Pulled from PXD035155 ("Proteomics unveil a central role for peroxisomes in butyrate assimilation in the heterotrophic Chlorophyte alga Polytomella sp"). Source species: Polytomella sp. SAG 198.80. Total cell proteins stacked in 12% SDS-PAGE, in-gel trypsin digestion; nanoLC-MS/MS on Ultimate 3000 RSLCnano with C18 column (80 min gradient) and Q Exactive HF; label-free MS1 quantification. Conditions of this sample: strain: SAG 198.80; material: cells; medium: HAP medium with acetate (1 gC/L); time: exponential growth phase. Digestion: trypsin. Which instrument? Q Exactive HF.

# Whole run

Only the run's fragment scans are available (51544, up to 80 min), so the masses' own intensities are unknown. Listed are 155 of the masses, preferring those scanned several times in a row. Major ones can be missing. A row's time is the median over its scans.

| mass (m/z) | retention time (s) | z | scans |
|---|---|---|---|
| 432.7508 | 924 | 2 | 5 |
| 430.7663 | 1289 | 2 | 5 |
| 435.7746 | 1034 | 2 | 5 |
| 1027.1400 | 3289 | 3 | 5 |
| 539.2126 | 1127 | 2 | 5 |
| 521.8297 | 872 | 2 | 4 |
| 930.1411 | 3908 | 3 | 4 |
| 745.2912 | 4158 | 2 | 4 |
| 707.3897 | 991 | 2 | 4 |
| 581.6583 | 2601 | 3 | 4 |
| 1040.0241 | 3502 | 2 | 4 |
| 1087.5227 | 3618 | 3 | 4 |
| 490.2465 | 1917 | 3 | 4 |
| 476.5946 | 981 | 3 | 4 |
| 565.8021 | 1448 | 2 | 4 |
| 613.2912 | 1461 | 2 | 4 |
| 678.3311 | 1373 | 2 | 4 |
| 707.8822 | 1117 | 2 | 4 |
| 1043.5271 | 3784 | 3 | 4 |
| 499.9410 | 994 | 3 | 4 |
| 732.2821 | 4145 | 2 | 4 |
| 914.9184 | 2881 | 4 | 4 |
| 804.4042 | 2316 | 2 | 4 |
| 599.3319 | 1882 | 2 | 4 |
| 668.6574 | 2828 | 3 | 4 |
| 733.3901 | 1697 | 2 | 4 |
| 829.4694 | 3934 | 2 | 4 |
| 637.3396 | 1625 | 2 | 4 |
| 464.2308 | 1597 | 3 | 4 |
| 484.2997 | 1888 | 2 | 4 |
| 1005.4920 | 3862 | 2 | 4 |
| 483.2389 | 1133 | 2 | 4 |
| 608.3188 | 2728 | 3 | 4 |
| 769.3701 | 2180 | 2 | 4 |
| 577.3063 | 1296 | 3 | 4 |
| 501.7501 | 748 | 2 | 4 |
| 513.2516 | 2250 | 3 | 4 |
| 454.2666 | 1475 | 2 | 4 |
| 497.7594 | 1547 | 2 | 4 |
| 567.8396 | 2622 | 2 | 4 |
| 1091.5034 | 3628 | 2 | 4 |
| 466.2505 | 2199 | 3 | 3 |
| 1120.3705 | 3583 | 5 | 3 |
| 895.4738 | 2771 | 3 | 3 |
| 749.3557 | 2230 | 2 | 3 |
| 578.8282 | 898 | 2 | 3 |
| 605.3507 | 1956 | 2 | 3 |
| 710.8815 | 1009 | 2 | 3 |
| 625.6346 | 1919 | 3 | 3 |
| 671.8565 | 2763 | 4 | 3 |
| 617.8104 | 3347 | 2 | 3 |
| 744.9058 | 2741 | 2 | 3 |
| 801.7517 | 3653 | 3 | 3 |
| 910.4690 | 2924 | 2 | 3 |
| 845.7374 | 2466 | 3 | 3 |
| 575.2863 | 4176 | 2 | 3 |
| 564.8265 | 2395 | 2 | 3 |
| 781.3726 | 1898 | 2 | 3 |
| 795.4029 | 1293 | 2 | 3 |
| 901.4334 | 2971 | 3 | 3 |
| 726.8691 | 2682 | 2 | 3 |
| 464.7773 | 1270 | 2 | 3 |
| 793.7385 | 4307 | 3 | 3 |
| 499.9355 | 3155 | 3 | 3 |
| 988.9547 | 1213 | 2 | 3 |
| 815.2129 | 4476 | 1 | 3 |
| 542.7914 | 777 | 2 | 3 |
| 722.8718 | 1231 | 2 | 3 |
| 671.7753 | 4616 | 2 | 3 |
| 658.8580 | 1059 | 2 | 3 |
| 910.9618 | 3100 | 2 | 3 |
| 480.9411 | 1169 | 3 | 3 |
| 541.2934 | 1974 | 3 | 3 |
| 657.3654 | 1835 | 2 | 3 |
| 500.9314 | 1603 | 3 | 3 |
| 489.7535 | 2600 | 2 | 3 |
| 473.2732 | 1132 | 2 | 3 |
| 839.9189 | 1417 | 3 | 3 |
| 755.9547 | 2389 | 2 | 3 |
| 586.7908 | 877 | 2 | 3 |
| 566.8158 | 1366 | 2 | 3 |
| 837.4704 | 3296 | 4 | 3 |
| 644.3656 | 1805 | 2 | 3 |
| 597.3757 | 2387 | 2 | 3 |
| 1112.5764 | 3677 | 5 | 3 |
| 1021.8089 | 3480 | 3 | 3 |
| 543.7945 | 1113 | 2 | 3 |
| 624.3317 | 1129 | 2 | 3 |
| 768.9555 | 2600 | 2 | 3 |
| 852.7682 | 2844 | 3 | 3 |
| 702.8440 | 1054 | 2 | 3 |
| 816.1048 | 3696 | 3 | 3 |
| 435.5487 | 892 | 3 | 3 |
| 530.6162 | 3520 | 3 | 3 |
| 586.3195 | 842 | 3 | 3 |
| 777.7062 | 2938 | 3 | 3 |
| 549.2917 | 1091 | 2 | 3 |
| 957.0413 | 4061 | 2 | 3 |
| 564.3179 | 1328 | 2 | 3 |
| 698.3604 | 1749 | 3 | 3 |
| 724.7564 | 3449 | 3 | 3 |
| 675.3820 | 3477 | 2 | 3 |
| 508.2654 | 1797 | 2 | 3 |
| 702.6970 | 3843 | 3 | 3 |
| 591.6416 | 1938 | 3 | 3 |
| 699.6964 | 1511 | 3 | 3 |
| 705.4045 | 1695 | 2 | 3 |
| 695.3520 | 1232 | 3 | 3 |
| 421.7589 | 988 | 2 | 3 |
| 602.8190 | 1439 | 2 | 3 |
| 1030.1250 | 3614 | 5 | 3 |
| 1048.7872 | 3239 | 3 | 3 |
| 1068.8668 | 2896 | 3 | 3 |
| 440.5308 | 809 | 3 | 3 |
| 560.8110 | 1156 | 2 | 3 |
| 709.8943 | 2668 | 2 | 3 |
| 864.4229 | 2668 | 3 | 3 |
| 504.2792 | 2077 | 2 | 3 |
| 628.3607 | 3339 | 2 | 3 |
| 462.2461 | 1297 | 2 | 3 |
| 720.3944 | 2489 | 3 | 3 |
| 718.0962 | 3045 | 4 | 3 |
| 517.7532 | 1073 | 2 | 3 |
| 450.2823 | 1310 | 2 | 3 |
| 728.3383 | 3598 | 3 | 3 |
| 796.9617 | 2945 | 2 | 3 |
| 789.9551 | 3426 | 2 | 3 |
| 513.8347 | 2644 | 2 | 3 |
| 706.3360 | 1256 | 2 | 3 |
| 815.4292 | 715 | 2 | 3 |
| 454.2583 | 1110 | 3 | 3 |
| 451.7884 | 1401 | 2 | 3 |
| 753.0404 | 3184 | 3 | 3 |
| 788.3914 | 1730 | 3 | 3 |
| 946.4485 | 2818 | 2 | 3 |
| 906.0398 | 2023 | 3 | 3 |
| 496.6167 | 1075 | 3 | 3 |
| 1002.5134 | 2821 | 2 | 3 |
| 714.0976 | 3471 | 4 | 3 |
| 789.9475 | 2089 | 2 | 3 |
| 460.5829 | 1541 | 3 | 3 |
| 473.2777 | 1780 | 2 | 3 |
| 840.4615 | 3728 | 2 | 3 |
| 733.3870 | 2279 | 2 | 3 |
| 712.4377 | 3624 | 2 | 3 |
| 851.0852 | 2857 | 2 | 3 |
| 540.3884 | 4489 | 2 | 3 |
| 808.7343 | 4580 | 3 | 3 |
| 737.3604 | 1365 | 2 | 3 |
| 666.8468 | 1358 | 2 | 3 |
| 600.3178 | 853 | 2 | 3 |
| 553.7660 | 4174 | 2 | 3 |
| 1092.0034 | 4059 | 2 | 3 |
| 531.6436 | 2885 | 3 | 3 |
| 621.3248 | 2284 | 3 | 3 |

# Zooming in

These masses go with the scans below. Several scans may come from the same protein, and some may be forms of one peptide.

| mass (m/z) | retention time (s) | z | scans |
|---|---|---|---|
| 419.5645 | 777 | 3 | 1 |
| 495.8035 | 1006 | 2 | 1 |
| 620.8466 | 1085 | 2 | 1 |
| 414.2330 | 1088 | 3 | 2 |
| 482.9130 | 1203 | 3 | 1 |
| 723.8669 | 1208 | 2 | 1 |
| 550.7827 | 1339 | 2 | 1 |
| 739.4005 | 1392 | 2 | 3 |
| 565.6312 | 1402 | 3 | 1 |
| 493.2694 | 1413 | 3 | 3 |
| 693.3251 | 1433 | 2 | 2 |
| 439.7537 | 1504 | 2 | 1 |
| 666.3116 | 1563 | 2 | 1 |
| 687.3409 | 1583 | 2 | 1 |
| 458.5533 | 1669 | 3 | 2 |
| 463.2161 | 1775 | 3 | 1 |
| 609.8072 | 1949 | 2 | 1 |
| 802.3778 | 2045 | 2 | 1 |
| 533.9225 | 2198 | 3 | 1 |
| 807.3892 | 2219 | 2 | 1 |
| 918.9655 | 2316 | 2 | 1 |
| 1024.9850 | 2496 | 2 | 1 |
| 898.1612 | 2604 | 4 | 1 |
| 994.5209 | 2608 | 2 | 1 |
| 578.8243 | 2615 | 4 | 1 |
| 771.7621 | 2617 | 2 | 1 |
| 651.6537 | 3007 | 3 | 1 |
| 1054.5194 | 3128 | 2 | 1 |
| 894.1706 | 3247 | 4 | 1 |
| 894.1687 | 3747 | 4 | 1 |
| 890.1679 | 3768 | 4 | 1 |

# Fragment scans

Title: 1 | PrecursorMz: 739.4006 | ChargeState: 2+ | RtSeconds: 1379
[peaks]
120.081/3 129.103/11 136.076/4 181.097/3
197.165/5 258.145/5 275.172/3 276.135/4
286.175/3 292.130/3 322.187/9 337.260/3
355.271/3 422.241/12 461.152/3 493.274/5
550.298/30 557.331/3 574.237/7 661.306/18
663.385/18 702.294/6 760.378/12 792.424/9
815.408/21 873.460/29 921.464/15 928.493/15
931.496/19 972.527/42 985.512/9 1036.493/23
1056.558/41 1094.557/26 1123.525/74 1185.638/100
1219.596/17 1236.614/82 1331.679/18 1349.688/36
Peak annotations:
m/z 275.172: y2 +QK
m/z 422.241: y3 +F
m/z 493.274: y4 +A
m/z 550.298: y5 +G
m/z 663.385: y6 +I
m/z 792.424: y7 +E
m/z 1123.525: y10 +TDD
m/z 1236.614: y11 +L
m/z 1349.688: y12 +L
m/z 355.271: b3 +KLL
m/z 815.408: b7
m/z 928.493: b8 +I
m/z 985.512: b9 +G
m/z 1056.558: b10 +A
m/z 1331.679: b12 +FQ
m/z 129.103: y1-H2O
m/z 258.145: y2-NH3
m/z 1219.596: y11-NH3
m/z 337.260: b3-H2O
m/z 1185.638: b11-H2O
m/z 276.135: int(FQ)
m/z 461.152: int(TDDE)
m/z 120.081: imm(F)
Matches:
  KLLTDDEIGAFQK (secure)
Protein: Isocitrate lyase (PPAR00522_LOCUS6381, A0A7S0YDB3, Polytomella parva)

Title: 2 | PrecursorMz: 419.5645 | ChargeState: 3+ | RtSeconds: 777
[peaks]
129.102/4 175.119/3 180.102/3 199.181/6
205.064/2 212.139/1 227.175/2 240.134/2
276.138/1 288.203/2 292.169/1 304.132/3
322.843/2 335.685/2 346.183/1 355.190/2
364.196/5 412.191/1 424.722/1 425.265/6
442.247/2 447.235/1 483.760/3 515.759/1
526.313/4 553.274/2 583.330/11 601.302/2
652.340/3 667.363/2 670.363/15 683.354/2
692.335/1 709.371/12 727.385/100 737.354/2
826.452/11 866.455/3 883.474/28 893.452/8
Peak annotations:
m/z 175.119: y1 +R
m/z 288.203: y2 +I
m/z 425.265: y3 +H
m/z 526.313: y4 +T
m/z 583.330: y5 +G
m/z 292.169: y5++
m/z 670.363: y6 +S
m/z 335.685: y6++
m/z 727.385: y7 +G
m/z 364.196: y7++
m/z 826.452: y8 +V
m/z 883.474: y9 +G
m/z 515.759: y10++ +M(ox)
m/z 227.175: b2 +LL
m/z 709.371: y7-H2O
m/z 355.190: y7-H2O++
m/z 866.455: y9-NH3
m/z 483.760: y10-CH4SO++
m/z 199.181: a2
m/z 205.064: int(M(ox)G)
m/z 304.132: int(M(ox)GV)
Matches:
  LLM(ox)GVGSGTHIR (secure)
Protein: glucose-1-phosphate adenylyltransferase (PPAR00522_LOCUS19355, A0A7S0VIW4, Polytomella parva)

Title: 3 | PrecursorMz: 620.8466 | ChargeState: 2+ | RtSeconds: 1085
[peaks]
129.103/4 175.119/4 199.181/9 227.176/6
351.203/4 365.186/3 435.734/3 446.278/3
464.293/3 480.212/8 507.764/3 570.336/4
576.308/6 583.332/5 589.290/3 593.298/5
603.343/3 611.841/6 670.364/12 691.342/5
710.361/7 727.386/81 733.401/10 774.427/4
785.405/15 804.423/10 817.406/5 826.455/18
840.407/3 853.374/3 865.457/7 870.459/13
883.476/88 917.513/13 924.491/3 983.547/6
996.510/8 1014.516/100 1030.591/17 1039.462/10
Against scan 2, the neutral mass is about 15.99 Da lighter. Recurring here: scan 2's b2, y1, y5, y6, y7, y8 and y9. Moved by the same mass, divided by the ion's charge: scan 2's y10++ to 507.764.
Peak annotations:
m/z 175.119: y1 +R
m/z 583.332: y5
m/z 670.364: y6 +S
m/z 727.386: y7 +G
m/z 826.455: y8 +V
m/z 883.476: y9 +G
m/z 1014.516: y10 +M
m/z 507.764: y10++
m/z 227.176: b2 +LL
m/z 710.361: y7-NH3
m/z 996.510: y10-H2O
m/z 199.181: a2
m/z 611.841: parent-H2O++
Matches:
  LLMGVGSGTHIR (secure)
Protein: glucose-1-phosphate adenylyltransferase (PPAR00522_LOCUS19355, A0A7S0VIW4, Polytomella parva)

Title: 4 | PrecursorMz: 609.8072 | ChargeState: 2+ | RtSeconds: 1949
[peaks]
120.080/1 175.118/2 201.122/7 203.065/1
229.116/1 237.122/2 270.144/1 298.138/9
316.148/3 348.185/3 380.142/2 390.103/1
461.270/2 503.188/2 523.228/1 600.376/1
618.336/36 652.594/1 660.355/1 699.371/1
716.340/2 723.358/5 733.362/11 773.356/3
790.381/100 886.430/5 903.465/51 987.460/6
Peak annotations:
m/z 175.118: y1 +R
m/z 618.336: y5
m/z 733.362: y6 +D
m/z 790.381: y7 +G
m/z 903.465: y8 +L
m/z 203.065: b2 +DS
m/z 316.148: b3 +L
m/z 716.340: y6-NH3
m/z 773.356: y7-NH3
m/z 298.138: b3-H2O
m/z 201.122: int(SL)
m/z 390.103: int(GDGC(cam))
Matches:
  DSLLGDGC(cam)IIR (secure)
Protein: glucose-1-phosphate adenylyltransferase (PPAR00522_LOCUS19355, A0A7S0VIW4, Polytomella parva)

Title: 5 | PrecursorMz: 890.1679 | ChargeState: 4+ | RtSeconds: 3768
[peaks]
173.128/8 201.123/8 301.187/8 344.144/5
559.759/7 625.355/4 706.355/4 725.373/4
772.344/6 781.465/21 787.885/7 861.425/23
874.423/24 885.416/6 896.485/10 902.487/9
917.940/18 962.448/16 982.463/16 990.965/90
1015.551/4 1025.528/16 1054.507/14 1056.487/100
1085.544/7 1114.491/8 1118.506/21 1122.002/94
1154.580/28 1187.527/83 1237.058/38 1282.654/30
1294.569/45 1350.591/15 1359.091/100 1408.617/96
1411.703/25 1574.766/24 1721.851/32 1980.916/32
Peak annotations:
m/z 301.187: y3 +PGK
m/z 625.355: y6 +PNL
m/z 781.465: y7 +R
m/z 896.485: y8 +D
m/z 1025.528: y9 +E
m/z 1154.580: y10 +E
m/z 1282.654: y11 +K
m/z 1411.703: y12 +E
m/z 706.355: y12++
m/z 1574.766: y13 +Y
m/z 787.885: y13++
m/z 1721.851: y14 +F
m/z 861.425: y14++
m/z 962.448: y16++ +SD
m/z 1980.916: y17 +G
m/z 990.965: y17++
m/z 1056.487: y18++ +M
m/z 1122.002: y19++ +M
m/z 1187.527: y20++ +M
m/z 1237.058: y21++ +V
m/z 1294.569: y22++ +D
m/z 1359.091: y23++ +E
m/z 1408.617: y24++ +V
m/z 201.123: b2 +SL
m/z 1085.544: b11
m/z 982.463: y17-NH3++
m/z 1350.591: y23-NH3++
m/z 725.373: b8-NH3
m/z 173.128: a2
m/z 344.144: int(VED)
Matches:
  SLIGANSVVEDVMMMGSDFYEKEEDRPNLPGK (secure)
Protein: glucose-1-phosphate adenylyltransferase (PPAR00522_LOCUS19355, A0A7S0VIW4, Polytomella parva)

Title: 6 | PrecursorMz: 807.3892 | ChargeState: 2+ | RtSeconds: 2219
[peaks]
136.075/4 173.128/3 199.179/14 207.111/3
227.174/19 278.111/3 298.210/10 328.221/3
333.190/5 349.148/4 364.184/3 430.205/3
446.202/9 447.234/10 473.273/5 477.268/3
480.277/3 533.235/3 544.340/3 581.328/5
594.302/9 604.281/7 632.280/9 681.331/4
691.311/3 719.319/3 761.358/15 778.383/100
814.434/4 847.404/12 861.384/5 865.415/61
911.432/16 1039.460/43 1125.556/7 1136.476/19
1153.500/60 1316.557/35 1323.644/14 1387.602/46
Peak annotations:
m/z 333.190: y2 +WK
m/z 447.234: y3 +N
m/z 594.302: y4 +F
m/z 681.331: y5 +S
m/z 778.383: y6 +P
m/z 865.415: y7 +S
m/z 1039.460: y8 +C(pam)
m/z 1153.500: y9 +N
m/z 1316.557: y10 +Y
m/z 1387.602: y11 +A
m/z 227.174: b2 +LL
m/z 298.210: b3 +A
m/z 430.205: y3-NH3
m/z 761.358: y6-NH3
m/z 847.404: y7-H2O
m/z 1136.476: y9-NH3
m/z 199.179: a2
m/z 278.111: int(YN)
m/z 349.148: int(AYN)
m/z 446.202: int(PSFN)
m/z 632.280: int(PSFNW)
m/z 136.075: imm(Y)
Matches:
  LLAYNC(pam)SPSFNWK (probable)
Protein: Isocitrate lyase (PPAR00522_LOCUS6381, A0A7S0YDB3, Polytomella parva)

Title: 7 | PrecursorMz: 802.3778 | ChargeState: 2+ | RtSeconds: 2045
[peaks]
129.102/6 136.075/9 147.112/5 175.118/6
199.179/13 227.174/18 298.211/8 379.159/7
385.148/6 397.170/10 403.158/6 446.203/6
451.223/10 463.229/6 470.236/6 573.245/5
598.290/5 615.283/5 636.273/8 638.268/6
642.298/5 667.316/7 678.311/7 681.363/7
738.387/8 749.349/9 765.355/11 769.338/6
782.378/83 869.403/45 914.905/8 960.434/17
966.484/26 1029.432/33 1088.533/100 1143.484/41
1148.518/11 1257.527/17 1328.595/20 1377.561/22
Against scan 6, the neutral mass is about 10.02 Da lighter. Recurring here: that scan's b2 and b3. Moved by the same mass: scan 6's y8 to 1029.432, y9 to 1143.484, y11 to 1377.561.
Peak annotations:
m/z 147.112: y1 +K
m/z 451.223: y3 +NW(kyn)
m/z 598.290: y4 +F
m/z 782.378: y6 +PS
m/z 869.403: y7 +S
m/z 1029.432: y8 +C(cam)
m/z 1143.484: y9 +N
m/z 1377.561: y11 +AY
m/z 227.174: b2 +LL
m/z 298.211: b3 +A
m/z 129.102: y1-H2O
m/z 667.316: y5-H2O
m/z 765.355: y6-NH3
m/z 199.179: a2
m/z 446.203: int(PSFN)
m/z 636.273: int(PSFNW(kyn))
m/z 136.075: imm(Y)
Matches:
  LLAYNC(cam)SPSFNW(kyn)K (probable)
Protein: Isocitrate lyase (PPAR00522_LOCUS6381, A0A7S0YDB3, Polytomella parva)

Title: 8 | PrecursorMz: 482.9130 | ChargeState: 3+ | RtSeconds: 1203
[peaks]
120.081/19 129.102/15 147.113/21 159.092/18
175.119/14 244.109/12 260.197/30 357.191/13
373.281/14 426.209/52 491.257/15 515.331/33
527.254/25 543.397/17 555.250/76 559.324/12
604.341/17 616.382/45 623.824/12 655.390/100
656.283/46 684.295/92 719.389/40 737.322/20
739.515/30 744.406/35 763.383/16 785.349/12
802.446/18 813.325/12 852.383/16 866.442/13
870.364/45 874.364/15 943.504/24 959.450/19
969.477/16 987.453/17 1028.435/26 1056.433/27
Peak annotations:
m/z 147.113: y1 +K
m/z 260.197: y2 +I
m/z 373.281: y3 +I
m/z 616.382: y5 +GW
m/z 623.824: y10++
m/z 129.102: y1-H2O
m/z 426.209: b4-H2O
m/z 555.250: b5-H2O
m/z 684.295: b6-H2O
m/z 870.364: b8-H2O
m/z 1056.433: b9-H2O
m/z 244.109: int(GW)
m/z 357.191: int(GWI)
m/z 159.092: imm(W)
Matches:
  EASREEEGWIIK (probable)
Protein: glucose-1-phosphate adenylyltransferase (PPAR00522_LOCUS19355, A0A7S0VIW4, Polytomella parva)

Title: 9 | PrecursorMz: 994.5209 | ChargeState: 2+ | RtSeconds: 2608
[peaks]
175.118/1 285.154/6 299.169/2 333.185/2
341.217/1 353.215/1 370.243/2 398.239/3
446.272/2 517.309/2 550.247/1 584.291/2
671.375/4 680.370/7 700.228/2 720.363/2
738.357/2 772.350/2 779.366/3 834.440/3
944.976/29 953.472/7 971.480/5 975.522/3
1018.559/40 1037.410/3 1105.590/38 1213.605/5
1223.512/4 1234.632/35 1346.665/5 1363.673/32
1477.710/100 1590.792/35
Peak annotations:
m/z 175.118: y1 +R
m/z 333.185: y3 +TG
m/z 446.272: y4 +L
m/z 517.309: y5 +A
m/z 680.370: y6 +Y
m/z 1018.559: y9 +PQI
m/z 1105.590: y10 +S
m/z 1234.632: y11 +E
m/z 1363.673: y12 +E
m/z 1477.710: y13 +N
m/z 1590.792: y14 +L
m/z 944.976: y17++ +ANL
m/z 285.154: b3 +VAN
m/z 398.239: b4 +L
m/z 1346.665: y12-NH3
m/z 370.243: a4
m/z 299.169: int(ANL)
m/z 341.217: int(NLL)
Matches:
  VANLLNEESPQIYALTGR (secure)
Protein: Cleavage/polyadenylation specificity factor A subunit N-terminal domain-containing protein (PPAR00522_LOCUS17972, A0A7S0YNR1, Polytomella parva)

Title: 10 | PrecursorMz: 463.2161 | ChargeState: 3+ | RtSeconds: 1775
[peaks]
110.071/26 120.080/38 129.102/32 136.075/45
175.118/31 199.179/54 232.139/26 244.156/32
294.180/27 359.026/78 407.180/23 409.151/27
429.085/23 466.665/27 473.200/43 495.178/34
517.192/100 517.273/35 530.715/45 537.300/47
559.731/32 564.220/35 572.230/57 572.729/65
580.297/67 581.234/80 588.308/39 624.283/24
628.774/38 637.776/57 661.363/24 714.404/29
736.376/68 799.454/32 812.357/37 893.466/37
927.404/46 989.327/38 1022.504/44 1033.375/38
Peak annotations: -
Matches: unassigned

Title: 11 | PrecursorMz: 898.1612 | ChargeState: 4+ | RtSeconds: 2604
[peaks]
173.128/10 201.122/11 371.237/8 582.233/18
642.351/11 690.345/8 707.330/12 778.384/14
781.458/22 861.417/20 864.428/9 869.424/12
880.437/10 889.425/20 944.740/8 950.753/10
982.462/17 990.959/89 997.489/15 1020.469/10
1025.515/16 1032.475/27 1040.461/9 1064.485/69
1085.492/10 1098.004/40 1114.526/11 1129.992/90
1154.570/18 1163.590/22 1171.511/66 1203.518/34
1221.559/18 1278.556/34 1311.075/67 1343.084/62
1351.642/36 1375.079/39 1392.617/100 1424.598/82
Compared with scan 5, the neutral mass is about 31.97 Da heavier. Shared peaks include scan 5's b2, y7, y9, y10, y14++ and y17++. Moved by the same mass, divided by the ion's charge: that scan's y20++ to 1203.518, y23++ to 1375.079, y24++ to 1424.598.
Peak annotations:
m/z 781.458: y7
m/z 1025.515: y9 +ED
m/z 1154.570: y10 +E
m/z 861.417: y14++
m/z 990.959: y17++ +GSD
m/z 1064.485: y18++ +M(ox)
m/z 1129.992: y19++ +M
m/z 1203.518: y20++ +M(ox)
m/z 1375.079: y23++ +EDV
m/z 1424.598: y24++ +V
m/z 201.122: b2 +SL
m/z 982.462: y17-NH3++
m/z 1032.475: y18-CH4SO++
m/z 1098.004: y19-CH4SO++
m/z 1171.511: y20-CH4SO++
m/z 1343.084: y23-CH4SO++
m/z 1392.617: y24-CH4SO++
m/z 173.128: a2
Matches:
  SLIGANSVVEDVM(ox)MM(ox)GSDFYEKEEDRPNLPGK (favoured)
  SLIGANSVVEDVMM(ox)M(ox)GSDFYEKEEDRPNLPGK (outside chance)
Localization is not certain.
Protein: glucose-1-phosphate adenylyltransferase (PPAR00522_LOCUS19355, A0A7S0VIW4, Polytomella parva)

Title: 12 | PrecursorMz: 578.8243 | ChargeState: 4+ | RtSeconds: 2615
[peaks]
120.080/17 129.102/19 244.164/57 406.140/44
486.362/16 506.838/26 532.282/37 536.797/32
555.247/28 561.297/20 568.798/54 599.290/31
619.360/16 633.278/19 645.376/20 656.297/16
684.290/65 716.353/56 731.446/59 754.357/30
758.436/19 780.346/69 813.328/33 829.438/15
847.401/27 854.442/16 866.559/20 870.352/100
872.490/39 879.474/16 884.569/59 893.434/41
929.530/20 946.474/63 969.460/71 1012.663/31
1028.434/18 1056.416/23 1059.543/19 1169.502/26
Peak annotations:
m/z 486.362: y4
m/z 884.569: y8
m/z 1012.663: y9 +K
m/z 506.838: y9++
m/z 129.102: y1-H2O
m/z 866.559: y8-H2O
m/z 555.247: b5-H2O
m/z 684.290: b6-H2O
m/z 813.328: b7-H2O
m/z 870.352: b8-H2O
m/z 1169.502: b10-H2O
Matches:
  EASREEEGWIIKDGIIIIIK (uncertain)
Protein: glucose-1-phosphate adenylyltransferase (PPAR00522_LOCUS19355, A0A7S0VIW4, Polytomella parva), if the peptide is right

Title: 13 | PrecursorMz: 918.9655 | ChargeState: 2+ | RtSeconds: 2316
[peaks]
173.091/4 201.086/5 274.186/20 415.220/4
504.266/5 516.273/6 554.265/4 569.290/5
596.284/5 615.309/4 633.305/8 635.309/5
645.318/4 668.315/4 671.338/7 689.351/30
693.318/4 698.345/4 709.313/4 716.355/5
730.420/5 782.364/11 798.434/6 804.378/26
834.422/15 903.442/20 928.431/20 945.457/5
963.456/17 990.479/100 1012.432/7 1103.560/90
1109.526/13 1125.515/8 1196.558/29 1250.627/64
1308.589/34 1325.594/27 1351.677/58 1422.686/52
Peak annotations:
m/z 274.186: y2 +VR
m/z 689.351: y7
m/z 804.378: y8 +D
m/z 903.442: y9 +V
m/z 990.479: y10 +S
m/z 1103.560: y11 +I
m/z 1250.627: y12 +F
m/z 1351.677: y13 +T
m/z 173.091: b2 +TA
m/z 415.220: b4 +IE
m/z 671.338: y7-H2O
m/z 569.290: b6-H2O
m/z 716.355: b7-H2O
m/z 201.086: int(EA)
Matches:
  TAIEATFISVDATGADVR (secure)
Protein: CREG-like beta-barrel domain-containing protein (PPAR00522_LOCUS5448, A0A7S0YCM5, Polytomella parva)

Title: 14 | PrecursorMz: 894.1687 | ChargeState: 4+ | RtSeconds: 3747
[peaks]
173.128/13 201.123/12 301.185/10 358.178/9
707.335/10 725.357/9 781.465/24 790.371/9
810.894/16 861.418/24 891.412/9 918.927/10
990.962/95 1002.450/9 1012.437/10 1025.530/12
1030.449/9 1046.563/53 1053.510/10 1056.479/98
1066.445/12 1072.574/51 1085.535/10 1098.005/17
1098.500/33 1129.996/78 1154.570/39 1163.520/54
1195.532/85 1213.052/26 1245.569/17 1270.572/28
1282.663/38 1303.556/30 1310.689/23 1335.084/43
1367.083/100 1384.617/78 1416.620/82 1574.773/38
Against scan 5, this peptide measures about 16.00 Da heavier. Recurring here: scan 5's y7, y9, y10, y11, y13, y14++, y17++ and y18++. Moved by the same mass, divided by the ion's charge: that scan's y19++ to 1129.996, y20++ to 1195.532, y23++ to 1367.083, y24++ to 1416.620.
Peak annotations:
m/z 301.185: y3 +PGK
m/z 781.465: y7
m/z 1025.530: y9 +ED
m/z 1154.570: y10 +E
m/z 1282.663: y11 +K
m/z 1574.773: y13 +YE
m/z 861.418: y14++ +F
m/z 918.927: y15++ +D
m/z 990.962: y17++ +GS
m/z 1056.479: y18++ +M
m/z 1129.996: y19++ +M(ox)
m/z 1195.532: y20++ +M
m/z 1367.083: y23++ +EDV
m/z 1416.620: y24++ +V
m/z 201.123: b2 +SL
m/z 1085.535: b11
m/z 1098.005: y19-CH4SO++
m/z 1163.520: y20-CH4SO++
m/z 1335.084: y23-CH4SO++
m/z 1384.617: y24-CH4SO++
m/z 173.128: a2
m/z 1098.500: y19-CH4SO++ isotope
Matches:
  SLIGANSVVEDVMM(ox)MGSDFYEKEEDRPNLPGK (probable)
Protein: glucose-1-phosphate adenylyltransferase (PPAR00522_LOCUS19355, A0A7S0VIW4, Polytomella parva)

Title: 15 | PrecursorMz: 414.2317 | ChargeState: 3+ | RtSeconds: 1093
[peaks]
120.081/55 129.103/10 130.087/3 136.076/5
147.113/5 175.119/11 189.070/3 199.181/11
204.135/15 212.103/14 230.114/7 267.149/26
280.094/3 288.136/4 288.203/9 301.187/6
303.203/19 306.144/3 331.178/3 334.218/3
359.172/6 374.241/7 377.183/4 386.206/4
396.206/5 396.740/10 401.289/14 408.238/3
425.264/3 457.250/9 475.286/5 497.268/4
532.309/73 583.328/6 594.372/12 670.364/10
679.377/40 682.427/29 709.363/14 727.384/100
The same neutral mass as scan 3, at another charge and at about the same time. Shared peaks include that scan's y1, y5, y6 and y7.
Peak annotations:
m/z 175.119: y1 +R
m/z 288.203: y2 +I
m/z 425.264: y3 +H
m/z 583.328: y5 +GT
m/z 670.364: y6 +S
m/z 727.384: y7 +G
m/z 408.238: y3-NH3
m/z 199.181: a2
m/z 288.136: int(MGV)
Matches:
  LLMGVGSGTHIR (secure)
Protein: glucose-1-phosphate adenylyltransferase (PPAR00522_LOCUS19355, A0A7S0VIW4, Polytomella parva)

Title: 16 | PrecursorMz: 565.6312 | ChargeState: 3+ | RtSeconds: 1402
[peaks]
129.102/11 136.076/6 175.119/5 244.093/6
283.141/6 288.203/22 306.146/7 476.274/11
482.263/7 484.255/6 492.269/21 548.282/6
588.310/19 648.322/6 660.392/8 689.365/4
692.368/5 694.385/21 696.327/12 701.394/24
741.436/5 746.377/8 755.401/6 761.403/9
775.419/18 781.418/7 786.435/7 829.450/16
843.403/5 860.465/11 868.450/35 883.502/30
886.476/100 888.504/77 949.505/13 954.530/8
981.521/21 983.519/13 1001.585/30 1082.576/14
Peak annotations:
m/z 484.255: y4
m/z 694.385: y6 +PL
m/z 781.418: y7 +S
m/z 868.450: y8 +S
m/z 981.521: y9 +I
m/z 1082.576: y10 +T
m/z 244.093: b2 +DQ
m/z 129.102: y1-H2O
m/z 482.263: y9-H2O++
m/z 696.327: b7-H2O
Matches:
  DQAANLTISSPLEAHK (probable)
Protein: Cleavage/polyadenylation specificity factor A subunit N-terminal domain-containing protein (PPAR00522_LOCUS17972, A0A7S0YNR1, Polytomella parva)

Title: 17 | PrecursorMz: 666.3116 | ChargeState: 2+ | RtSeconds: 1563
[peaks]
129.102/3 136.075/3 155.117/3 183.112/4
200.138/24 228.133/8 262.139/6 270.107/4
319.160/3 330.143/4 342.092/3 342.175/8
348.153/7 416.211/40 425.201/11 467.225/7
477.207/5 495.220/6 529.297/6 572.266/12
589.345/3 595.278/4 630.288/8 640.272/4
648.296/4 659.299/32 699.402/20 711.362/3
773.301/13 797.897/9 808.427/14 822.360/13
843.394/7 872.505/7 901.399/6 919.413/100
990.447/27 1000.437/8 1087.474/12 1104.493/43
Peak annotations:
m/z 262.139: y2 +DK
m/z 425.201: y3 +Y
m/z 572.266: y4 +F
m/z 659.299: y5 +S
m/z 822.360: y6 +Y
m/z 919.413: y7 +P
m/z 990.447: y8 +A
m/z 1104.493: y9 +N
m/z 228.133: b2 +NI
m/z 342.175: b3 +N
m/z 129.102: y1-H2O
m/z 901.399: y7-H2O
m/z 1087.474: y9-NH3
m/z 200.138: a2
m/z 330.143: int(PYS-H2O)
m/z 348.153: int(PYS)
m/z 495.220: int(PYSF)
m/z 136.075: imm(Y)
Matches:
  NINAPYSFYDK (secure)
Protein: glucose-1-phosphate adenylyltransferase (PPAR00522_LOCUS19355, A0A7S0VIW4, Polytomella parva)

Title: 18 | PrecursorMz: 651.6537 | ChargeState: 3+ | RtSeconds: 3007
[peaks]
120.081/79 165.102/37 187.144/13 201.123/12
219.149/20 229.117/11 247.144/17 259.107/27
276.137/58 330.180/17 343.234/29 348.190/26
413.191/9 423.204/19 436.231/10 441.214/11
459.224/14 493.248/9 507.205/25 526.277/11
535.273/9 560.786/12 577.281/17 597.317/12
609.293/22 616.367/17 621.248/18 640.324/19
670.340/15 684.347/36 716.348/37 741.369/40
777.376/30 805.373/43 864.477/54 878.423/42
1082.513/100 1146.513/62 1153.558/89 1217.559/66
Peak annotations:
m/z 507.205: y4
m/z 621.248: y5 +N
m/z 805.373: y7 +AL
m/z 1146.513: y10 +GFH
m/z 1217.559: y11 +A
m/z 716.348: y13++ +TL
m/z 276.137: b2 +FQ
m/z 423.204: b3 +F
m/z 864.477: b8
m/z 741.369: y7-CH4SO
m/z 1153.558: y11-CH4SO
m/z 684.347: y13-CH4SO++
m/z 259.107: b2-NH3
m/z 201.123: int(VT)
m/z 219.149: int(FV-CO)
m/z 247.144: int(FV)
m/z 436.231: int(HALN)
m/z 120.081: imm(F)
Matches:
  FQFVTLAGFHALNHGM(ox)F (secure)
Protein: Isocitrate lyase (PPAR00522_LOCUS6381, A0A7S0YDB3, Polytomella parva)

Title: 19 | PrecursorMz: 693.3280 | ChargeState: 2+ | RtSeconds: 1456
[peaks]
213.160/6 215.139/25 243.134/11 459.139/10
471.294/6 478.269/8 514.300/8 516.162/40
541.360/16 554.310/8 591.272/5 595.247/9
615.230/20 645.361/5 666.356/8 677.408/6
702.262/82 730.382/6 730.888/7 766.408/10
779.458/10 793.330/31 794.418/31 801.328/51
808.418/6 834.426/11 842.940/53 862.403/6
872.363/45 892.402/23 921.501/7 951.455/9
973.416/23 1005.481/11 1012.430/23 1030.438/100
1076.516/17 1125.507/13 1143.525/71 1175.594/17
Peak annotations:
m/z 666.356: y5
m/z 591.272: b5
m/z 1012.430: b8 +EEY
m/z 1125.507: b9 +L
Matches:
  FLNDTEEYLNK (uncertain)
Protein: Helicase ATP-binding domain-containing protein (PPAR00522_LOCUS9919, A0A7S0YFH4, Polytomella parva), if the peptide is right

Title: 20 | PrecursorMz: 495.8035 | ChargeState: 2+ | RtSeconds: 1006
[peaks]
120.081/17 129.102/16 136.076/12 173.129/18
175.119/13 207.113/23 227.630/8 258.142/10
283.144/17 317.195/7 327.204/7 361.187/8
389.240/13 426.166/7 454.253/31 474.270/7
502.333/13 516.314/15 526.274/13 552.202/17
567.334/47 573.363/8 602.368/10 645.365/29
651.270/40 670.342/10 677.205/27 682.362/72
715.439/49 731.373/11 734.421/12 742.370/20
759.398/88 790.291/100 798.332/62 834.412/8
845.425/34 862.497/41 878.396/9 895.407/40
Peak annotations:
m/z 389.240: y3 +LEK
m/z 502.333: y4 +I
m/z 573.363: y5 +A
m/z 862.497: y8 +FAA
m/z 602.368: b6
m/z 715.439: b7 +L
m/z 129.102: y1-H2O
m/z 258.142: y2-H2O
m/z 120.081: imm(F)
Matches:
  KFAAAILEK (secure)
Protein: Isocitrate lyase (PPAR00522_LOCUS6381, A0A7S0YDB3, Polytomella parva)

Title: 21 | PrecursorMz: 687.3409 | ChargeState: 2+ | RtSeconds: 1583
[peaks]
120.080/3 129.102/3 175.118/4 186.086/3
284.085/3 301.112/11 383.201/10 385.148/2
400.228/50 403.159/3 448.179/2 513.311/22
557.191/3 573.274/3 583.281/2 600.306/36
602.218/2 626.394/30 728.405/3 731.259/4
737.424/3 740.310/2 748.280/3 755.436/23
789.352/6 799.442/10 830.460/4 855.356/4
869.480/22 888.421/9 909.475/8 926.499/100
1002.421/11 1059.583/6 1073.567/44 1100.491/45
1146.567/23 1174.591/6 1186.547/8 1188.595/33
Peak annotations:
m/z 175.118: y1 +R
m/z 400.228: y4 +PGA
m/z 513.311: y5 +I
m/z 626.394: y6 +I
m/z 755.436: y7 +E
m/z 869.480: y8 +N
m/z 926.499: y9 +G
m/z 1073.567: y10 +F
m/z 1188.595: y11 +D
m/z 186.086: b2 +AN
m/z 301.112: b3 +D
m/z 448.179: b4 +F
m/z 748.280: b7 +GNE
m/z 383.201: y4-NH3
m/z 737.424: y7-H2O
m/z 909.475: y9-NH3
m/z 284.085: b3-NH3
m/z 602.218: b6-NH3
m/z 731.259: b7-NH3
m/z 120.080: imm(F)
Matches:
  ANDFGNEIIPGAR (secure)
Protein: glucose-1-phosphate adenylyltransferase (PPAR00522_LOCUS19355, A0A7S0VIW4, Polytomella parva)

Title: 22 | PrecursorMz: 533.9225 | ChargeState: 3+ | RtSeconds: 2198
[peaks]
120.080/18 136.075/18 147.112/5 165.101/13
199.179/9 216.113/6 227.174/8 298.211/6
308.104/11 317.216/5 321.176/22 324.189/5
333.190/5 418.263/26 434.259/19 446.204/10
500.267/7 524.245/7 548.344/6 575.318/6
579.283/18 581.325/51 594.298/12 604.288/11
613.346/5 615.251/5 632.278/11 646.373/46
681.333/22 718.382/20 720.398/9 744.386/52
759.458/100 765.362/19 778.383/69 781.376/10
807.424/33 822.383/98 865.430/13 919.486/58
Against scan 7, the neutral mass is about 4.00 Da lighter. Recurring here: scan 7's b2, b3 and y1. Shifted by that mass: scan 7's y4 to 594.298, y6 to 778.383.
Peak annotations:
m/z 147.112: y1 +K
m/z 333.190: y2 +W
m/z 594.298: y4 +FN
m/z 681.333: y5 +S
m/z 778.383: y6 +P
m/z 227.174: b2 +LL
m/z 298.211: b3 +A
m/z 575.318: b5 +YN
m/z 822.383: b7 +C(cam)S
m/z 199.179: a2
m/z 446.204: int(PSFN)
m/z 632.278: int(PSFNW)
m/z 120.080: imm(F)
m/z 136.075: imm(Y)
Matches:
  LLAYNC(cam)SPSFNWK (secure)
Protein: Isocitrate lyase (PPAR00522_LOCUS6381, A0A7S0YDB3, Polytomella parva)

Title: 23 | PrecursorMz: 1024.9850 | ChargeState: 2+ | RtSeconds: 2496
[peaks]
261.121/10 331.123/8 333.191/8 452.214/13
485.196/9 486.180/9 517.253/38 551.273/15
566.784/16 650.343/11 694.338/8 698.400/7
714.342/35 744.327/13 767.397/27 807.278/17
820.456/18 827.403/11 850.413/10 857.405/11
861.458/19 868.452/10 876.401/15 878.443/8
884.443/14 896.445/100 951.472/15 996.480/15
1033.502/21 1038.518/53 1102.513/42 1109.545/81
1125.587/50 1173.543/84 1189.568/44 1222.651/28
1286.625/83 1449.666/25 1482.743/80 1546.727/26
Peak annotations:
m/z 452.214: y4
m/z 551.273: y5 +V
m/z 714.342: y6 +Y
m/z 884.443: y8 +GI
m/z 1102.513: y10 +SM
m/z 1173.543: y11 +A
m/z 1286.625: y12 +I
m/z 1546.727: y14 +PY
m/z 876.401: b8
m/z 650.343: y6-CH4SO
m/z 1038.518: y10-CH4SO
m/z 1109.545: y11-CH4SO
m/z 1482.743: y14-CH4SO
m/z 485.196: b5-H2O
m/z 486.180: b5-NH3
m/z 331.123: int(SEN)
Matches:
  TASENPYIASMGIYVM(ox)SAK (probable)
Protein: glucose-1-phosphate adenylyltransferase (PPAR00522_LOCUS19355, A0A7S0VIW4, Polytomella parva)

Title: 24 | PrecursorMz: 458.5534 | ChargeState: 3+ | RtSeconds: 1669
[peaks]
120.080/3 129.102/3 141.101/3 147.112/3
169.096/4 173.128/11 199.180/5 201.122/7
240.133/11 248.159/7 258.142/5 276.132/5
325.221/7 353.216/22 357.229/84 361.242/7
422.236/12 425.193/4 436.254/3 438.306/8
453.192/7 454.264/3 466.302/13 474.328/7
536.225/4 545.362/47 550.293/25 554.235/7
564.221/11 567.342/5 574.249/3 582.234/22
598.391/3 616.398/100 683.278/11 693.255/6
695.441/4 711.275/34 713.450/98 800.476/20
Relative to scan 1, this peptide measures about 104.15 Da lighter. Recurring here: scan 1's y3 and y5. Moved by the same mass: scan 1's b7 to 711.275 (b6 here).
Peak annotations:
m/z 147.112: y1 +K
m/z 422.236: y3 +FQ
m/z 550.293: y5 +GA
m/z 574.249: y10++
m/z 582.234: b5
m/z 711.275: b6 +E
m/z 129.102: y1-H2O
m/z 258.142: y2-NH3
m/z 564.221: b5-H2O
m/z 693.255: b6-H2O
m/z 199.180: a2
m/z 554.235: a5
m/z 683.278: a6
m/z 276.132: int(GAF)
m/z 120.080: imm(F)
Matches:
  LLTDDEIGAFQK with an aluminium ion in place of three protons (+23.958 Da); the site is not settled (probable)
Protein: Isocitrate lyase (PPAR00522_LOCUS6381, A0A7S0YDB3, Polytomella parva)

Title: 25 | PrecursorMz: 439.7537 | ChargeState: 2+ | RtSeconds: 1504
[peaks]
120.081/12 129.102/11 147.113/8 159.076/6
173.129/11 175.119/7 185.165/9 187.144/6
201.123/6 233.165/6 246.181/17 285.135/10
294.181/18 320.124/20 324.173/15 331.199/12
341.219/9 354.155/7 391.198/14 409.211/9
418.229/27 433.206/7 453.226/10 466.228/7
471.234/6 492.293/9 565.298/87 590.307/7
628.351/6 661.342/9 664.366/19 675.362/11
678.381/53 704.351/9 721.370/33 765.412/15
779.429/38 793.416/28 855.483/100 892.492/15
Peak annotations:
m/z 147.113: y1 +K
m/z 246.181: y2 +V
m/z 418.229: y4 +GD
m/z 565.298: y5 +F
m/z 678.381: y6 +I
m/z 779.429: y7 +T
m/z 201.123: b2 +VT
m/z 129.102: y1-H2O
m/z 173.129: a2
m/z 320.124: int(FGD)
m/z 433.206: int(IFGD)
m/z 120.081: imm(F)
Matches:
  VTIFGDVK (secure)
Protein: CREG-like beta-barrel domain-containing protein (PPAR00522_LOCUS5448, A0A7S0YCM5, Polytomella parva)

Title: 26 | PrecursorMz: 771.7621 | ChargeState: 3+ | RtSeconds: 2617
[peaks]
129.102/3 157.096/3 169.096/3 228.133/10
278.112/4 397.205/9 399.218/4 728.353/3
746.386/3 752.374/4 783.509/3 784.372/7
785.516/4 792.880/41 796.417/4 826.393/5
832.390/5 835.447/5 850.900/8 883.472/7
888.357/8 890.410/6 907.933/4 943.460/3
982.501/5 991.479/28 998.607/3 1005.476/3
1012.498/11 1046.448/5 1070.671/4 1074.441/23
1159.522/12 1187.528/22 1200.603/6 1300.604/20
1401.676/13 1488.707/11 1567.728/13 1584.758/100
Peak annotations:
m/z 888.357: b8
m/z 1074.441: b9 +W
m/z 1187.528: b10 +I
m/z 1300.604: b11 +I
m/z 129.102: y1-H2O
m/z 1046.448: a9
Matches:
  EASREEEGWIIKDGIIIIIK picked at isotope +1 (uncertain)
Protein: glucose-1-phosphate adenylyltransferase (PPAR00522_LOCUS19355, A0A7S0VIW4, Polytomella parva), if the peptide is right

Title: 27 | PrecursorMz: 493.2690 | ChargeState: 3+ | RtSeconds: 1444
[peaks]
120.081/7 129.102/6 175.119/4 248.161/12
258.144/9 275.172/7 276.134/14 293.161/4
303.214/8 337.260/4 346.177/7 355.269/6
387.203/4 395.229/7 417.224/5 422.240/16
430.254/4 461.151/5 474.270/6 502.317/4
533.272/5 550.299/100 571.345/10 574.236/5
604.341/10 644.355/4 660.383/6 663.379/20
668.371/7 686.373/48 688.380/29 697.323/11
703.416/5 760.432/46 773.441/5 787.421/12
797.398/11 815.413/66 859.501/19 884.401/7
The same neutral mass as scan 1, at another charge. Shared peaks include that scan's b3, b7, y2, y3, y5 and y6.
Peak annotations:
m/z 275.172: y2 +QK
m/z 422.240: y3 +F
m/z 550.299: y5 +GA
m/z 663.379: y6 +I
m/z 355.269: b3 +KLL
m/z 571.345: b5 +TD
m/z 686.373: b6 +D
m/z 815.413: b7 +E
m/z 129.102: y1-H2O
m/z 258.144: y2-NH3
m/z 533.272: y5-NH3
m/z 337.260: b3-H2O
m/z 668.371: b6-H2O
m/z 797.398: b7-H2O
m/z 787.421: a7
m/z 276.134: int(FQ)
m/z 461.151: int(TDDE)
m/z 120.081: imm(F)
Matches:
  KLLTDDEIGAFQK (secure)
Protein: Isocitrate lyase (PPAR00522_LOCUS6381, A0A7S0YDB3, Polytomella parva)

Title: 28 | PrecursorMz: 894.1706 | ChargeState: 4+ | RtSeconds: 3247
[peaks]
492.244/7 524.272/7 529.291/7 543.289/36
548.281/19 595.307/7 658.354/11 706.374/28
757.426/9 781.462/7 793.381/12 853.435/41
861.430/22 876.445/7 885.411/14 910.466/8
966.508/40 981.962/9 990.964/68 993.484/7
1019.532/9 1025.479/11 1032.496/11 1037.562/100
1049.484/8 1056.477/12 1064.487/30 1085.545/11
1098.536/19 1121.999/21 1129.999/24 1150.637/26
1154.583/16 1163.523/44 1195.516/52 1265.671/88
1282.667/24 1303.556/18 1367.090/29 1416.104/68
The same precursor as scan 14, but 8 min earlier. A modification may sit on another residue here, which would move the fragments between the two sites. Shared peaks include that scan's y7, y10, y11, y14++, y17++, y19++, y20++ and y23++.
Peak annotations:
m/z 781.462: y7
m/z 1154.583: y10 +EED
m/z 1282.667: y11 +K
m/z 861.430: y14++ +FYE
m/z 990.964: y17++ +GSD
m/z 1064.487: y18++ +M(ox)
m/z 1129.999: y19++ +M
m/z 1195.516: y20++ +M
m/z 1367.090: y23++ +EDV
m/z 1085.545: b11
m/z 981.962: y17-H2O++
m/z 1163.523: y20-CH4SO++
Matches:
  SLIGANSVVEDVMMM(ox)GSDFYEKEEDRPNLPGK (favoured)
  SLIGANSVVEDVMM(ox)MGSDFYEKEEDRPNLPGK (outside chance)
  SLIGANSVVEDVM(ox)MMGSDFYEKEEDRPNLPGK (outside chance)
Localization is not certain.
Protein: glucose-1-phosphate adenylyltransferase (PPAR00522_LOCUS19355, A0A7S0VIW4, Polytomella parva)
Another precursor seems to contribute: SFDGIDIALFSAGGSISK, charge 2, m/z 892.96; its peaks: y8 706.374, y9 853.435, y11 1037.562, y12 1150.637, y13 1265.671

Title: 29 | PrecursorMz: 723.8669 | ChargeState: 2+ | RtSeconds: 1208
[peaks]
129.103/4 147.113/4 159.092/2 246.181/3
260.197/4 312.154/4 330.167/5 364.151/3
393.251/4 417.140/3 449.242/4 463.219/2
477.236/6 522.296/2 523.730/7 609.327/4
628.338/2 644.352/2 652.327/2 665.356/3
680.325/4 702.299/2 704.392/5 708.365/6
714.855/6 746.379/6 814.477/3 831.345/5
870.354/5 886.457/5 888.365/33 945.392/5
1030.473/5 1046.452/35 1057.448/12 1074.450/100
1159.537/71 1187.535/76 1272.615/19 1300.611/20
Peak annotations:
m/z 147.113: y1 +K
m/z 260.197: y2 +I
m/z 702.299: b6
m/z 831.345: b7 +E
m/z 888.365: b8 +G
m/z 1074.450: b9 +W
m/z 1187.535: b10 +I
m/z 1300.611: b11 +I
m/z 129.103: y1-H2O
m/z 870.354: b8-H2O
m/z 1046.452: a9
m/z 1159.537: a10
m/z 1272.615: a11
m/z 714.855: parent-H2O++
m/z 159.092: imm(W)
Matches:
  EASREEEGWIIK (secure)
Protein: glucose-1-phosphate adenylyltransferase (PPAR00522_LOCUS19355, A0A7S0VIW4, Polytomella parva)

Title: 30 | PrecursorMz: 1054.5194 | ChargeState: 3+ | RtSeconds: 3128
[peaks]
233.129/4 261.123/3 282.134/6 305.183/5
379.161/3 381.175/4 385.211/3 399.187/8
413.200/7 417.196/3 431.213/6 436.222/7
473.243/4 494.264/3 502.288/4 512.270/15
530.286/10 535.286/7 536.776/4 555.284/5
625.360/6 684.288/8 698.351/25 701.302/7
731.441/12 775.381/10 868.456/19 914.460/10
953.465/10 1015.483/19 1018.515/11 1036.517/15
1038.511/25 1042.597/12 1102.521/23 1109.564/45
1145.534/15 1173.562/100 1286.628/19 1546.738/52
Peak annotations:
m/z 305.183: y3 +SAK
m/z 436.222: y4 +M
m/z 535.286: y5 +V
m/z 698.351: y6 +Y
m/z 868.456: y8 +GI
m/z 1015.483: y9 +M(ox)
m/z 1102.521: y10 +S
m/z 1173.562: y11 +A
m/z 1286.628: y12 +I
m/z 1546.738: y14 +PY
m/z 417.196: b4
m/z 530.286: b5 +I
m/z 1109.564: y11-CH4SO
m/z 399.187: b4-H2O
m/z 512.270: b5-H2O
m/z 625.360: b6-H2O
m/z 502.288: a5
m/z 233.129: int(PY-CO)
m/z 261.123: int(PY)
m/z 413.200: int(VDPT)
m/z 431.213: int(DTTI)
Matches:
  VDTTILGVDPTTASENPYIASM(ox)GIYVMSAK picked at isotope +1 (favoured)
  VDTTILGVDPTTASEN(deam)PYIASM(ox)GIYVMSAK (outside chance)
The 1 Da shift has two readings: isotope or deamidation.
Protein: glucose-1-phosphate adenylyltransferase (PPAR00522_LOCUS19355, A0A7S0VIW4, Polytomella parva)

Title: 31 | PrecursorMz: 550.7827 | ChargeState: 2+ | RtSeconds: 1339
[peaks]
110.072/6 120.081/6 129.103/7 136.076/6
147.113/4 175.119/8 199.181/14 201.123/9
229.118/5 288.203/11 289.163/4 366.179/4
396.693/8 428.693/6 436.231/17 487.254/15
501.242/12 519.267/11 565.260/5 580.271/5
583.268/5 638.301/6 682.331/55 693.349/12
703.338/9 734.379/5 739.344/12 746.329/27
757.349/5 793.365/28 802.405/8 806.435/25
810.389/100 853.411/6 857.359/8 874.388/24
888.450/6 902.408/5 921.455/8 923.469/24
Peak annotations:
m/z 175.119: y1 +R
m/z 436.231: y3 +NF
m/z 583.268: y4 +M(ox)
m/z 746.329: y5 +Y
m/z 874.388: y6 +Q
m/z 519.267: y4-CH4SO
m/z 565.260: y4-H2O
m/z 682.331: y5-CH4SO
m/z 810.389: y6-CH4SO
m/z 857.359: y6-NH3
m/z 923.469: y7-CH4SO
m/z 199.181: a2
m/z 120.081: imm(F)
m/z 136.076: imm(Y)
Matches:
  LLQYM(ox)NFR (probable)
Protein: Sm protein B (PPAR00522_LOCUS35, A0A7S0YCY2, Polytomella parva)

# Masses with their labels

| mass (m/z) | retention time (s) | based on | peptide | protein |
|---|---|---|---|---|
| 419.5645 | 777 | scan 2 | LLM(ox)GVGSGTHIR | glucose-1-phosphate adenylyltransferase (A0A7S0VIW4) |
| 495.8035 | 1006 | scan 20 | KFAAAILEK | Isocitrate lyase (A0A7S0YDB3) |
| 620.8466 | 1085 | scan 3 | LLMGVGSGTHIR | glucose-1-phosphate adenylyltransferase (A0A7S0VIW4) |
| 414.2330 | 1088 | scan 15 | LLMGVGSGTHIR | glucose-1-phosphate adenylyltransferase (A0A7S0VIW4) |
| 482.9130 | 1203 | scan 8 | EASREEEGWIIK | glucose-1-phosphate adenylyltransferase (A0A7S0VIW4) |
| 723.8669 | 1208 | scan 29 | EASREEEGWIIK | glucose-1-phosphate adenylyltransferase (A0A7S0VIW4) |
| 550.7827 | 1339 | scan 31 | LLQYM(ox)NFR | Sm protein B (A0A7S0YCY2) |
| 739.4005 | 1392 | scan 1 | KLLTDDEIGAFQK | Isocitrate lyase (A0A7S0YDB3) |
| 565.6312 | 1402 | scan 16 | DQAANLTISSPLEAHK | Cleavage/polyadenylation specificity factor A subunit N-terminal domain-containing protein (A0A7S0YNR1) |
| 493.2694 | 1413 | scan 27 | KLLTDDEIGAFQK | Isocitrate lyase (A0A7S0YDB3) |
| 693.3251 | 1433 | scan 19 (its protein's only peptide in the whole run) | FLNDTEEYLNK (uncertain) | Helicase ATP-binding domain-containing protein (A0A7S0YFH4), if the peptide is right (rests on one peptide) |
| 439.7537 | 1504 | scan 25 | VTIFGDVK | CREG-like beta-barrel domain-containing protein (A0A7S0YCM5) |
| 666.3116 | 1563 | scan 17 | NINAPYSFYDK | glucose-1-phosphate adenylyltransferase (A0A7S0VIW4) |
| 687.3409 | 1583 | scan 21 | ANDFGNEIIPGAR | glucose-1-phosphate adenylyltransferase (A0A7S0VIW4) |
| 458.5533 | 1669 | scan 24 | LLTDDEIGAFQK and an aluminium ion in place of three protons (+23.958 Da), position not fixed by the fragments | Isocitrate lyase (A0A7S0YDB3) |
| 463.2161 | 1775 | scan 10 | no label | - |
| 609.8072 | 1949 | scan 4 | DSLLGDGC(cam)IIR | glucose-1-phosphate adenylyltransferase (A0A7S0VIW4) |
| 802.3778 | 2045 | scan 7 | LLAYNC(cam)SPSFNW(kyn)K | Isocitrate lyase (A0A7S0YDB3) |
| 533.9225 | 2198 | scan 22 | LLAYNC(cam)SPSFNWK | Isocitrate lyase (A0A7S0YDB3) |
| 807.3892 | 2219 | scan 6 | LLAYNC(pam)SPSFNWK | Isocitrate lyase (A0A7S0YDB3) |
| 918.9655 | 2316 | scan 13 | TAIEATFISVDATGADVR | CREG-like beta-barrel domain-containing protein (A0A7S0YCM5) |
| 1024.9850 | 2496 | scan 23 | TASENPYIASMGIYVM(ox)SAK | glucose-1-phosphate adenylyltransferase (A0A7S0VIW4) |
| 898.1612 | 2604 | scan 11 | SLIGANSVVEDVM(ox)MM(ox)GSDFYEKEEDRPNLPGK (site uncertain) | glucose-1-phosphate adenylyltransferase (A0A7S0VIW4) |
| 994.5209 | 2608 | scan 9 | VANLLNEESPQIYALTGR | Cleavage/polyadenylation specificity factor A subunit N-terminal domain-containing protein (A0A7S0YNR1) |
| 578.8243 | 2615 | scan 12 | EASREEEGWIIKDGIIIIIK (uncertain) | glucose-1-phosphate adenylyltransferase (A0A7S0VIW4), if the peptide is right |
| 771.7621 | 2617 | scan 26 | EASREEEGWIIKDGIIIIIK picked at isotope +1 (only a guess) | glucose-1-phosphate adenylyltransferase (A0A7S0VIW4), if the peptide is right |
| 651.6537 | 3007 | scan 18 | FQFVTLAGFHALNHGM(ox)F | Isocitrate lyase (A0A7S0YDB3) |
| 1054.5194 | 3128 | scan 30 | VDTTILGVDPTTASENPYIASM(ox)GIYVMSAK picked at isotope +1 (uncertain) | glucose-1-phosphate adenylyltransferase (A0A7S0VIW4) |
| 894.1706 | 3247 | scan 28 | SLIGANSVVEDVMMM(ox)GSDFYEKEEDRPNLPGK (site uncertain) | glucose-1-phosphate adenylyltransferase (A0A7S0VIW4) |
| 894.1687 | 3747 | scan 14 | SLIGANSVVEDVMM(ox)MGSDFYEKEEDRPNLPGK | glucose-1-phosphate adenylyltransferase (A0A7S0VIW4) |
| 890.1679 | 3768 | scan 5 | SLIGANSVVEDVMMMGSDFYEKEEDRPNLPGK | glucose-1-phosphate adenylyltransferase (A0A7S0VIW4) |

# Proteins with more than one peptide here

- Scans 1, 6, 7, 18, 20, 22, 24 and 27: 5 peptides of Isocitrate lyase (PPAR00522_LOCUS6381, A0A7S0YDB3, Polytomella parva). These scans cover residues 58-66, 71-96 and 105-121 of its 186 residues.
- Scans 2, 3, 4, 5, 8, 11, 14, 15, 17, 21, 23, 28, 29 and 30: 8 peptides of glucose-1-phosphate adenylyltransferase (PPAR00522_LOCUS19355, A0A7S0VIW4, Polytomella parva). These scans cover residues 13-42, 55-67, 101-111, 135-145, 159-202 and 226-237 of its 255 residues. Scans 12 and 26 may belong here too.
- Scans 9 and 16: 2 peptides of Cleavage/polyadenylation specificity factor A subunit N-terminal domain-containing protein (PPAR00522_LOCUS17972, A0A7S0YNR1, Polytomella parva). These scans cover residues 146-161 and 420-437 of its 659 residues.
- Scans 13 and 25: 2 peptides of CREG-like beta-barrel domain-containing protein (PPAR00522_LOCUS5448, A0A7S0YCM5, Polytomella parva). These scans cover residues 202-209 and 308-325 of its 370 residues.